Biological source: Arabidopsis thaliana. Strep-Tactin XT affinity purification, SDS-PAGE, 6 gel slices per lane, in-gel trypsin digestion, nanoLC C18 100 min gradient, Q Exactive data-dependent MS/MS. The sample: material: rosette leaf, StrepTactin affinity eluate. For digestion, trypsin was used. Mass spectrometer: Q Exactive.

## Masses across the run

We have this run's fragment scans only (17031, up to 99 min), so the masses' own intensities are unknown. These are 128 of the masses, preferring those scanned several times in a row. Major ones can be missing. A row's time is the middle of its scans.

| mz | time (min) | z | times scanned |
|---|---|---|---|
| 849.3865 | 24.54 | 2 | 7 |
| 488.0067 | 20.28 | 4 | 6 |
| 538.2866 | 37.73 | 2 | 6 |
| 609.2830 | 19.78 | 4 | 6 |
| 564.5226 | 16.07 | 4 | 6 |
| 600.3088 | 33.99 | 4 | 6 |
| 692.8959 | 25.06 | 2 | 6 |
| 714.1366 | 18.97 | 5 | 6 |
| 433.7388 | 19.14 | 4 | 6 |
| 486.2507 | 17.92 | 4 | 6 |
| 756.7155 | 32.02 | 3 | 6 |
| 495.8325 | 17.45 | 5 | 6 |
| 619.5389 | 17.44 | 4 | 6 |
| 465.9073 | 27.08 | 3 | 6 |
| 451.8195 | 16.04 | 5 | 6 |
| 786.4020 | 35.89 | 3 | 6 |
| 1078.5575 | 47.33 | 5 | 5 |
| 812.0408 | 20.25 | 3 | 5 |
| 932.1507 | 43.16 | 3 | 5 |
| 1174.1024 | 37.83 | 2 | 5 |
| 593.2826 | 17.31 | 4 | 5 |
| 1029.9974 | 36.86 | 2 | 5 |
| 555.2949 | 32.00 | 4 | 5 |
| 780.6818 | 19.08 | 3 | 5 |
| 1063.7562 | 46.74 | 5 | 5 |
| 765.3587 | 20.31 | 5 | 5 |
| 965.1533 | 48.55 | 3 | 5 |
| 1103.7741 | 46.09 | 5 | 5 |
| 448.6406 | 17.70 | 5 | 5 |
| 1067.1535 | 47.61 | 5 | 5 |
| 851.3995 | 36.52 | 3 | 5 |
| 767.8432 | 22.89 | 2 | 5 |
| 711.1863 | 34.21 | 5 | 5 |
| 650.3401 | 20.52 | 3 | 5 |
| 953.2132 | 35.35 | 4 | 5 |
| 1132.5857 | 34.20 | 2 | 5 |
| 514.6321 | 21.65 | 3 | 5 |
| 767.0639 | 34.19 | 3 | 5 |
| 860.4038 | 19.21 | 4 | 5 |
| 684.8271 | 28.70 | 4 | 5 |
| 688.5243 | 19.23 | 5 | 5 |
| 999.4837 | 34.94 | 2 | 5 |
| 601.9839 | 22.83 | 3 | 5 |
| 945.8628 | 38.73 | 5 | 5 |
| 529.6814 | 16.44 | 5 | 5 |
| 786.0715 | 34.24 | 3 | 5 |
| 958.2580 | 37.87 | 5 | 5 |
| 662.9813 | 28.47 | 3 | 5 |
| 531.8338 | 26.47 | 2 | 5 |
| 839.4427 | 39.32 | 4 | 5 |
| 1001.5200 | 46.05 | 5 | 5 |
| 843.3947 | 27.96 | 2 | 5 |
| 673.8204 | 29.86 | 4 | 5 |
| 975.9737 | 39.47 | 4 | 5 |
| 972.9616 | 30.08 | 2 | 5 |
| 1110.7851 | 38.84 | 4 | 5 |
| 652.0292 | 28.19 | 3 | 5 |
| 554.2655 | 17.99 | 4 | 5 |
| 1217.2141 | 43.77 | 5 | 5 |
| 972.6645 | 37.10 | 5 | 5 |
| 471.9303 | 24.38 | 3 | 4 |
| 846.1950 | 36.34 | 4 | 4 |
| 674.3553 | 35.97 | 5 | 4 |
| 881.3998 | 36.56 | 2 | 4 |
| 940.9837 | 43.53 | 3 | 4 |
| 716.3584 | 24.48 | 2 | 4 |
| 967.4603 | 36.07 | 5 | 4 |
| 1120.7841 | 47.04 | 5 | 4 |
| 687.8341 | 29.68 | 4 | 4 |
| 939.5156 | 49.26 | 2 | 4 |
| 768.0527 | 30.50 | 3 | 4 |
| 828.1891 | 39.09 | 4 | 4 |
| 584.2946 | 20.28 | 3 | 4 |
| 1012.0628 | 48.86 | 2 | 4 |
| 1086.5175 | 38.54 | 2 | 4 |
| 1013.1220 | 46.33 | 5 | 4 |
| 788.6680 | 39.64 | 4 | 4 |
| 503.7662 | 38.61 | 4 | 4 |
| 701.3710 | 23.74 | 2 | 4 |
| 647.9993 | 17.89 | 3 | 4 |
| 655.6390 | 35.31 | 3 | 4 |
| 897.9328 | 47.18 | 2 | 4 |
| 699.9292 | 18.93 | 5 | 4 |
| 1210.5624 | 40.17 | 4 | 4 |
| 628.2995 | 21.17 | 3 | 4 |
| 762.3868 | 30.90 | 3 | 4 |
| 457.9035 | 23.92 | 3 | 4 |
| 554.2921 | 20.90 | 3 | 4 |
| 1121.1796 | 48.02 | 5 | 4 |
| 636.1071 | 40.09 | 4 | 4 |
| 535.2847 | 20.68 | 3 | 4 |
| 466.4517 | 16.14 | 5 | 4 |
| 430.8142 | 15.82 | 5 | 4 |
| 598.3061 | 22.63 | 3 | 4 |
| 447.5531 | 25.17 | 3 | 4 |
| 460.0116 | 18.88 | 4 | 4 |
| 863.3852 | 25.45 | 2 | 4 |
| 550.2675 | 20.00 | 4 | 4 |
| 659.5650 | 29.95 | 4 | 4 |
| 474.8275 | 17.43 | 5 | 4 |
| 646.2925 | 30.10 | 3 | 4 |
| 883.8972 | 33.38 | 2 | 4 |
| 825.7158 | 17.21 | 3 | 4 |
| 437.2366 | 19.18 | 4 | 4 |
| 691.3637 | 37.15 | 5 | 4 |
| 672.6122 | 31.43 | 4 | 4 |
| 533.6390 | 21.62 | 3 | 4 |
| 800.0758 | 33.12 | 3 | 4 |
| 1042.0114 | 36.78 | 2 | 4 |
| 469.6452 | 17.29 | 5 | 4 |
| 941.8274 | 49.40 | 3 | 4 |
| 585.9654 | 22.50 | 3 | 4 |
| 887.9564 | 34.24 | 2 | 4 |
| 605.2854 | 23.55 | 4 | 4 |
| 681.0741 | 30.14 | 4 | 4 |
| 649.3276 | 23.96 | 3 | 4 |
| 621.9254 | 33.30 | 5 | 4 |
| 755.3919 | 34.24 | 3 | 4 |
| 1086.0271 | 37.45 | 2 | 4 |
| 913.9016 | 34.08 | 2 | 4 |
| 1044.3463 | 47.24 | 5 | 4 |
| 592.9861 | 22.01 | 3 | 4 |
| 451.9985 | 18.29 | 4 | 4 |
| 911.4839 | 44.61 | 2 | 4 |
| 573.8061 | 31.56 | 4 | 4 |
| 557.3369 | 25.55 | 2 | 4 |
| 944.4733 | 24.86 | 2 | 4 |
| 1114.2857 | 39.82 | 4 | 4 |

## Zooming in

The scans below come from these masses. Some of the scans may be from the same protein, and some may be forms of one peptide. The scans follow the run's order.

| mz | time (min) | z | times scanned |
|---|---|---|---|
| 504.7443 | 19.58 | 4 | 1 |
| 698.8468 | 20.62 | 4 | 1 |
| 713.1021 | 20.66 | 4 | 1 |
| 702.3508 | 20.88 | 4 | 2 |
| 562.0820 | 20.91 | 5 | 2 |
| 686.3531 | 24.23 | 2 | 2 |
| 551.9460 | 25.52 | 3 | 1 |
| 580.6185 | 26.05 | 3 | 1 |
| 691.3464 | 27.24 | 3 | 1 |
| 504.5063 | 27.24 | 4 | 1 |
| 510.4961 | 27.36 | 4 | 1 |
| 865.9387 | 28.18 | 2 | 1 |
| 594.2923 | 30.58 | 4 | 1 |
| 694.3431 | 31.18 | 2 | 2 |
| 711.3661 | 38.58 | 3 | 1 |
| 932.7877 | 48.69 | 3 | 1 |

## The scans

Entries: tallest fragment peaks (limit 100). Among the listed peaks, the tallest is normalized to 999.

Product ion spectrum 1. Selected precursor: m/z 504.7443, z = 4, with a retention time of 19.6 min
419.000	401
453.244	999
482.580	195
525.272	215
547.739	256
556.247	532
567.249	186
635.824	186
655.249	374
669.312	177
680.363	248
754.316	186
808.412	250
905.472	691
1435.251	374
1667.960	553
Sequence: [Formyl]-NYHPDVNKDPGAEEKFK
Estimated confidence: 35%
Other candidates: another sequence or form (65%)
Explained peaks: 453.244: y8²⁺; 525.272: y14³⁺; 547.739: b9-NH3²⁺; 556.247: b9²⁺; 655.249: b5; 680.363: y5; 754.316: b6; 808.412: y7; 905.472: y8

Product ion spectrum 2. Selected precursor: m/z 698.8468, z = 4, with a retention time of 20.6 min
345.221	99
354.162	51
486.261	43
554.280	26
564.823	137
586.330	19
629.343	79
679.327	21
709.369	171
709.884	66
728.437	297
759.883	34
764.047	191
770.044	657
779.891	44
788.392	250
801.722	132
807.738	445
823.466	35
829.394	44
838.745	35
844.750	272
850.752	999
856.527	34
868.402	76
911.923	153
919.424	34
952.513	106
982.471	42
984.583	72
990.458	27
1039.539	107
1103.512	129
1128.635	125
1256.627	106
Sequence: EIEISRLESC[Carbamidomethyl]GTC[Carbamidomethyl]EGSGAKPGTKPTK
Estimated confidence: 99%
Explained peaks: 354.162: b3-H2O; 554.280: b5-H2O; 564.823: y12²⁺; 629.343: y13²⁺; 679.327: b12-H2O²⁺; 709.369: y14²⁺; 728.437: y7; 759.883: y15²⁺; 770.044: y22³⁺; 779.891: y16-NH3²⁺; 788.392: y16²⁺; 807.738: y23³⁺; 823.466: b7-H2O; 850.752: y24³⁺; 856.527: y8; 868.402: y17²⁺; 911.923: y18²⁺; 952.513: b8-H2O; 984.583: y10; 1039.539: b9-H2O; 1128.635: y12

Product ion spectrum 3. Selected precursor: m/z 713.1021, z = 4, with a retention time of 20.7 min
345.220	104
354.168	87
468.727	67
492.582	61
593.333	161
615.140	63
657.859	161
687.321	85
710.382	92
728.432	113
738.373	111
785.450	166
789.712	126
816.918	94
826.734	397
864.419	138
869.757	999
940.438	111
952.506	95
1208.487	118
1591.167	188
Sequence: EIEISRLESC[Carbamidomethyl]GTC[Carbamidomethyl]EGSGAKPGTK[Carbamidomethyl]PTK
Estimated confidence: 25%
Other candidates: EIEISRLESC[Carbamidomethyl]GTC[Carbamidomethyl]EGSGAK[Carbamidomethyl]PGTKPTK (10%); another sequence or form (65%)
Explained peaks for the first candidate: 345.220: y3; 354.168: b3-H2O; 593.333: y12²⁺; 657.859: y13²⁺; 710.382: b6-H2O; 785.450: y7; 816.918: y16²⁺; 826.734: y23³⁺; 869.757: y24³⁺; 940.438: y18²⁺; 952.506: b8-H2O

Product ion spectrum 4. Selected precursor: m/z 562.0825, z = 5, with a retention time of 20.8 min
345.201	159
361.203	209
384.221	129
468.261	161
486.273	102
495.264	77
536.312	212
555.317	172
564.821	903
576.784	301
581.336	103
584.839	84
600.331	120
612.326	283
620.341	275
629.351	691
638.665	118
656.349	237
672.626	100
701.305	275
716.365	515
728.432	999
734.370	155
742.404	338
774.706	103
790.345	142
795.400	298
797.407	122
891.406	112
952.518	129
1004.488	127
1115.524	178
Sequence: EIEISRLESC[Carbamidomethyl]GTC[Propionamide]EGSGAKPGTKPTK
Estimated confidence: 40%
Other candidates: another sequence or form (60%)
Explained peaks: 384.221: int(KPGT); 536.312: y11²⁺; 564.821: y12²⁺; 620.341: y13-H2O²⁺; 716.365: y14²⁺; 728.432: y7; 774.706: y22³⁺; 795.400: y16²⁺; 952.518: b8-H2O

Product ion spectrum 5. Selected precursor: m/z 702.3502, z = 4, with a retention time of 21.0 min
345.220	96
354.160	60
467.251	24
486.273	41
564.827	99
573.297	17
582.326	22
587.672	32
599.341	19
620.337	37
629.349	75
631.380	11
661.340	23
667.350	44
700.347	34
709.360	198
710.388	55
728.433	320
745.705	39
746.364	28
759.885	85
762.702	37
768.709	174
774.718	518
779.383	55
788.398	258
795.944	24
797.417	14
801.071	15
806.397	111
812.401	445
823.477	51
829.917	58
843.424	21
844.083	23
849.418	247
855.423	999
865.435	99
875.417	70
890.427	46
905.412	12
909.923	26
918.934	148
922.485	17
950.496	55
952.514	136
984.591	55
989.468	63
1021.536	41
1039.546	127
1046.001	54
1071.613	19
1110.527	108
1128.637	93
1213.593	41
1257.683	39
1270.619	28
Compared with scan 2, the neutral mass is about 14.01 Da heavier. Shared peaks include scan 2's y7, y10, y12, y12²⁺, y13²⁺, y14²⁺, y15²⁺ and y16²⁺. Shifted by that mass, divided by the ion's charge: that scan's y17²⁺ to 875.417, y18²⁺ to 918.934, y22³⁺ to 774.718, y23³⁺ to 812.401, y24³⁺ to 855.423.
Sequence: EIEISRLESC[Propionamide]GTC[Carbamidomethyl]EGSGAKPGTKPTK
Estimated confidence: 90%
Explained peaks: 354.160: b3-H2O; 467.251: b4-H2O; 564.827: y12²⁺; 582.326: int(PGTKPT); 620.337: y13-H2O²⁺; 629.349: y13²⁺; 631.380: y6; 700.347: y14-H2O²⁺; 709.360: y14²⁺; 710.388: b6-H2O; 728.433: y7; 745.705: y21³⁺; 759.885: y15²⁺; 774.718: y22³⁺; 779.383: y16-H2O²⁺; 788.398: y16²⁺; 812.401: y23³⁺; 823.477: b7-H2O; 855.423: y24³⁺; 875.417: y17²⁺; 909.923: y18-H2O²⁺; 918.934: y18²⁺; 952.514: b8-H2O; 984.591: y10; 1039.546: b9-H2O; 1071.613: y11; 1128.637: y12; 1213.593: b10-H2O; 1257.683: y13; 1270.619: b11-H2O

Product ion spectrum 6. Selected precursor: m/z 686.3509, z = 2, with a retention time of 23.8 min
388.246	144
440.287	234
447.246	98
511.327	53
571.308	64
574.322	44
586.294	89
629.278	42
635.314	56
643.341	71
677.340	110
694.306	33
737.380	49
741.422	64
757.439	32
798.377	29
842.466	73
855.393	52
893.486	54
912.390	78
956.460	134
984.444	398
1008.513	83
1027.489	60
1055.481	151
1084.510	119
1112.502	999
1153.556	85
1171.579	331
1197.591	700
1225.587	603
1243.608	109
Sequence: SLYDRYGEAGLK
Estimated confidence: 99%
Explained peaks: 447.246: y8²⁺; 574.322: y6; 586.294: y10²⁺; 635.314: b5; 677.340: p-H2O²⁺; 737.380: y7; 798.377: b6; 855.393: b7; 893.486: y8; 984.444: b8; 1008.513: y9; 1027.489: a9; 1055.481: b9; 1084.510: a10; 1112.502: b10; 1153.556: y10-H2O; 1171.579: y10; 1197.591: a11; 1225.587: b11

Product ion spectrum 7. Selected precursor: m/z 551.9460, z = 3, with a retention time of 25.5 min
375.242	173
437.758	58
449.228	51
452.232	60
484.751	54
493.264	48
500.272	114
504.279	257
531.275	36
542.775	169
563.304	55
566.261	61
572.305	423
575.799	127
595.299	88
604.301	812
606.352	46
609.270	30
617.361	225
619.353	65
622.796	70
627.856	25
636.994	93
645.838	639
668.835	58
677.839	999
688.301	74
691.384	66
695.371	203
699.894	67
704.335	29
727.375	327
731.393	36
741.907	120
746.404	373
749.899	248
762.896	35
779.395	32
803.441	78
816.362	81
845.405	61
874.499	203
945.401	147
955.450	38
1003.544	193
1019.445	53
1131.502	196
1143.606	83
Sequence: EAVFGM[Oxidation]EKEIEISR
Estimated confidence: 99%
Explained peaks: 375.242: y3; 437.758: y7²⁺; 493.264: y8-H2O²⁺; 500.272: int(EKEI); 504.279: y4; 572.305: y10-CH4SO²⁺; 575.799: y9²⁺; 595.299: y10-H2O²⁺; 604.301: y10²⁺; 617.361: y5; 645.838: y11-CH4SO²⁺; 668.835: y11-H2O²⁺; 677.839: y11²⁺; 695.371: y12-CH4SO²⁺; 727.375: y12²⁺; 746.404: y6; 762.896: y13²⁺; 874.499: y7; 1003.544: y8; 1019.445: b9-H2O; 1143.606: y10-CH4SO

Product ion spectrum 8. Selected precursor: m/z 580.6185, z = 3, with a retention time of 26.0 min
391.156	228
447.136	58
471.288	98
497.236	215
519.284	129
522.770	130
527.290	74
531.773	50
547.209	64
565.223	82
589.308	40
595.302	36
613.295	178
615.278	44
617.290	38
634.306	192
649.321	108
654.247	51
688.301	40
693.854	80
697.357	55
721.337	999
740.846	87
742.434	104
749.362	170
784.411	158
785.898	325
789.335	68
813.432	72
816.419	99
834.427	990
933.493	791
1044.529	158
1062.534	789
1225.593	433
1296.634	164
Sequence: EISNAYEVLSDDEKK
Estimated confidence: 99%
Explained peaks: 447.136: int(SDDE); 497.236: b5-H2O; 519.284: y4; 522.770: y9-H2O²⁺; 531.773: y9²⁺; 613.295: y10²⁺; 634.306: y5; 721.337: y6; 740.846: y13-NH3²⁺; 749.362: y13²⁺; 789.335: b7-H2O; 816.419: y7-H2O; 834.427: y7; 933.493: y8; 1044.529: y9-H2O; 1062.534: y9; 1225.593: y10; 1296.634: y11

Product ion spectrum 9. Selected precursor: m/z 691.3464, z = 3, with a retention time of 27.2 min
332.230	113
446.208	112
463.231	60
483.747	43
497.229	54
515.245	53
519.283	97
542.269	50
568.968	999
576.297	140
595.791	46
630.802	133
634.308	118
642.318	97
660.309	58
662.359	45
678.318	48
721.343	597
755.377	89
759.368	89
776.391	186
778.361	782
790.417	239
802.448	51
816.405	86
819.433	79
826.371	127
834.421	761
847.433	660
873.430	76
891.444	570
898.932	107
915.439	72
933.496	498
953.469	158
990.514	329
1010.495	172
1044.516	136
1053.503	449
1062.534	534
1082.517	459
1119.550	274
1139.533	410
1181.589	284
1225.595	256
Sequence: FKE[Carbamidomethyl]ISNAYEVLSDDEKK
Estimated confidence: 30%
Other candidates: FK[Carbamidomethyl]EISNAYEVLSDDEKK (30%); [Carbamidomethyl]-FKEISNAYEVLSDDEKK (5%); another sequence or form (35%)
Explained peaks for the first candidate: 497.229: b8-NH3²⁺; 519.283: y4; 634.308: y5; 662.359: b5; 721.343: y6; 759.368: b6-NH3; 776.391: b6; 816.405: y7-H2O; 819.433: a7; 826.371: b14-NH3²⁺; 834.421: y7; 847.433: b7; 898.932: y15²⁺; 933.496: y8; 1010.495: b8; 1044.516: y9-H2O; 1062.534: y9; 1139.533: b9; 1225.595: y10

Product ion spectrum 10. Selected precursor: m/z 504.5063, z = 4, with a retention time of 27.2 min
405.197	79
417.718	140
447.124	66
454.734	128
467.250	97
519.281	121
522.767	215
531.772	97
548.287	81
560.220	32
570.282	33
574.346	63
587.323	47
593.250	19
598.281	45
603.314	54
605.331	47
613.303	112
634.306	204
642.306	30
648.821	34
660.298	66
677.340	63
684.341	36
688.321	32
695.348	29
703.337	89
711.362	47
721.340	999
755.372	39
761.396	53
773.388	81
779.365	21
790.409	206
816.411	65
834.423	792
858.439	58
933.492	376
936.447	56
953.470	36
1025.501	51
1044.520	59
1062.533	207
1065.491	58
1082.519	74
Relative to scan 8, the neutral mass is about 275.16 Da heavier. Shared peaks include that scan's y4, y5, y6, y7, y8, y9, y9²⁺ and y10²⁺.
Sequence: FKEISNAYEVLSDDEKK
Estimated confidence: 99%
Explained peaks: 417.718: y7²⁺; 467.250: y8²⁺; 519.281: y4; 522.767: y9-H2O²⁺; 531.772: y9²⁺; 587.323: b5-H2O; 605.331: b5; 613.303: y10²⁺; 634.306: y5; 648.821: y11²⁺; 721.340: y6; 773.388: b7-NH3; 790.409: b7; 816.411: y7-H2O; 834.423: y7; 933.492: y8; 936.447: b8-NH3; 953.470: b8; 1044.520: y9-H2O; 1062.533: y9; 1065.491: b9-NH3; 1082.519: b9

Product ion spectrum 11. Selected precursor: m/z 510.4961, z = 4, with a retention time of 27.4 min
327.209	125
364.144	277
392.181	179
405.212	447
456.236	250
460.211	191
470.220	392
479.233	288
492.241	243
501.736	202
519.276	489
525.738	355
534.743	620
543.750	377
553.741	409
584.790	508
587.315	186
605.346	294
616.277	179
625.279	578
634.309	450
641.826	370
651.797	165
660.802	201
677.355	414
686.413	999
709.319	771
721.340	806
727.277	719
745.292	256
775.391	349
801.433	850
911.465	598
Relative to scan 10, this peptide measures about 23.96 Da heavier. Shared peaks include scan 10's y4, y5 and y6. Moved by the same mass, divided by the ion's charge: scan 10's y9²⁺ to 543.750, y10²⁺ to 625.279, y11²⁺ to 660.802.
Sequence: FKEISNAYEVLSDDEKK plus an aluminium ion in place of three protons (+23.958 Da), site not determined
Estimated confidence: 90%
Explained peaks: 405.212: b3; 519.276: y4; 534.743: y9-H2O²⁺; 543.750: y9²⁺; 553.741: b9²⁺; 587.315: b5-H2O; 616.277: y10-H2O²⁺; 625.279: y10²⁺; 634.309: y5; 651.797: y11-H2O²⁺; 660.802: y11²⁺; 709.319: y12-NH3²⁺; 721.340: y6

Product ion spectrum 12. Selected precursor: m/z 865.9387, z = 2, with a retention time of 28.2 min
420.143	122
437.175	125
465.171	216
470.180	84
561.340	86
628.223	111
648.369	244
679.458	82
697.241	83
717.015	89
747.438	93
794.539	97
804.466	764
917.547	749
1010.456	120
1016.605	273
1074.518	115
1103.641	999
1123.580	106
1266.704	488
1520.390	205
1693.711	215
Sequence: DADYYSVLGVSKNATK
Estimated confidence: 99%
Explained peaks: 465.171: b4; 561.340: y5; 628.223: b5; 648.369: y6; 697.241: b6-H2O; 747.438: y7; 804.466: y8; 917.547: y9; 1016.605: y10; 1103.641: y11; 1266.704: y12

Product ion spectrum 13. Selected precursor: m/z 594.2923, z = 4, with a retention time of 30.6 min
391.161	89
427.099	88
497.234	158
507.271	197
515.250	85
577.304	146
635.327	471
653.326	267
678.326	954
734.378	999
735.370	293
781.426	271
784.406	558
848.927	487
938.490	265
Sequence: EISNAYEVLSDDEKKSLYDR
Estimated confidence: 90%
Explained peaks: 497.234: b5-H2O; 515.250: b5; 577.304: y9²⁺; 635.327: y5-H2O; 653.326: y5; 678.326: y11²⁺; 781.426: y6; 784.406: y13²⁺; 848.927: y14²⁺

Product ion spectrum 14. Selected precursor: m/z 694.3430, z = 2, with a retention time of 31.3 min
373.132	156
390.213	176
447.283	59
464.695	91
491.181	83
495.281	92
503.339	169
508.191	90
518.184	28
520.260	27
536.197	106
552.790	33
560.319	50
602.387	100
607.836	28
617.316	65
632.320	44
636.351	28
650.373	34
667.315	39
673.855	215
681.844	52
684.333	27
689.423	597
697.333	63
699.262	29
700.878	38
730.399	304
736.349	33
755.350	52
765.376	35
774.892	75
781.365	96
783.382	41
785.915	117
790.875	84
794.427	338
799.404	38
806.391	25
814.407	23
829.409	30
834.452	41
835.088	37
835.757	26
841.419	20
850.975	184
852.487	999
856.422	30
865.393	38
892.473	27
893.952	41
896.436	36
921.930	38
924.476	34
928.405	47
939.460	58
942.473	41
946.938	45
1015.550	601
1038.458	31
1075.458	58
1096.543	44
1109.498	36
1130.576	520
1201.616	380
Sequence: ADADYYSVLGVSK
Estimated confidence: 99%
Explained peaks: 373.132: b4; 518.184: b5-H2O; 536.197: b5; 602.387: y6; 689.423: y7; 699.262: b6; 852.487: y8; 1015.550: y9; 1130.576: y10; 1201.616: y11

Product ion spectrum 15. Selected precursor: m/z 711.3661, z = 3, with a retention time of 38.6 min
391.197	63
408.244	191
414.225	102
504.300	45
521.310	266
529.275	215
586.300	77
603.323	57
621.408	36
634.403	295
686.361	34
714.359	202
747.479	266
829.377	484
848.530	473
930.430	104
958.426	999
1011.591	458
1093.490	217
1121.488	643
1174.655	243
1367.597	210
Sequence: SRAVDGQDEYYTLILNFK
Estimated confidence: 99%
Explained peaks: 391.197: y3-NH3; 521.310: y4; 529.275: b5; 586.300: b6; 686.361: a7; 714.359: b7; 747.479: y6; 829.377: b8; 848.530: y7; 930.430: a9; 958.426: b9; 1011.591: y8; 1093.490: a10; 1121.488: b10; 1174.655: y9; 1367.597: b12-H2O

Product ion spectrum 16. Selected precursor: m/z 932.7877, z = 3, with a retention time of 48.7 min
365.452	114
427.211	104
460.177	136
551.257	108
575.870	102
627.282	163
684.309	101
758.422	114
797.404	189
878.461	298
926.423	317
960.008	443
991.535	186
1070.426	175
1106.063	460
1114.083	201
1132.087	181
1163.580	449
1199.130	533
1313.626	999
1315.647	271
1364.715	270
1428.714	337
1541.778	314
Sequence: AVDGQDEYYTLILNFKEAVFGM[Oxidation]EK
Estimated confidence: 90%
Explained peaks: 627.282: y5; 878.461: y15²⁺; 926.423: y8; 960.008: y16²⁺; 1106.063: y18²⁺; 1163.580: y19²⁺; 1313.626: y22²⁺; 1315.647: y11; 1364.715: y12-CH4SO; 1428.714: y12; 1541.778: y13

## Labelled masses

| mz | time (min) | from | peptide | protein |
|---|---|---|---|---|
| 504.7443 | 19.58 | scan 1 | [Formyl]-NYHPDVNKDPGAEEKFK (only a guess) | DJA6, if the peptide is right |
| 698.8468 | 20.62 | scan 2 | EIEISRLESC[Carbamidomethyl]GTC[Carbamidomethyl]EGSGAKPGTKPTK | DJA6 |
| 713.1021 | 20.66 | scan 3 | EIEISRLESC[Carbamidomethyl]GTC[Carbamidomethyl]EGSGAKPGTK[Carbamidomethyl]PTK (only a guess) | DJA6, if the peptide is right |
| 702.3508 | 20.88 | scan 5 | EIEISRLESC[Propionamide]GTC[Carbamidomethyl]EGSGAKPGTKPTK | DJA6 |
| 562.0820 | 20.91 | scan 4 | EIEISRLESC[Carbamidomethyl]GTC[Propionamide]EGSGAKPGTKPTK (only a guess) | DJA6, if the peptide is right |
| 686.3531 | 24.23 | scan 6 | SLYDRYGEAGLK | DJA6 |
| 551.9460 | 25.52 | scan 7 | EAVFGM[Oxidation]EKEIEISR | DJA6 |
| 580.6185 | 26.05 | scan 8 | EISNAYEVLSDDEKK | DJA6 |
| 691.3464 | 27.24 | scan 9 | FKE[Carbamidomethyl]ISNAYEVLSDDEKK (only a guess) | DJA6, if the peptide is right |
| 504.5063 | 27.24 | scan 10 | FKEISNAYEVLSDDEKK | DJA6 |
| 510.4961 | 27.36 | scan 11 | FKEISNAYEVLSDDEKK, carrying an aluminium ion in place of three protons (+23.958 Da) at an undetermined site | DJA6 |
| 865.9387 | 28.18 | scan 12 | DADYYSVLGVSKNATK | DJA6 |
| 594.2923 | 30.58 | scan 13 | EISNAYEVLSDDEKKSLYDR | DJA6 |
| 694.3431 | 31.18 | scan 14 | ADADYYSVLGVSK | DJA6 |
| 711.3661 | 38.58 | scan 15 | SRAVDGQDEYYTLILNFK | DJA6 |
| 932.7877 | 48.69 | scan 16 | AVDGQDEYYTLILNFKEAVFGM[Oxidation]EK | DJA6 |

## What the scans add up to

- Scans 2, 5, 6, 7, 8, 10, 11, 12, 13, 14, 15 and 16: 10 peptides of Chaperone protein dnaJ A6, chloroplastic (DJA6, Q9SJZ7). These scans cover residues 83-99, 127-155 and 189-240 of its 442 residues. Scans 1, 3, 4 and 9 may belong here too.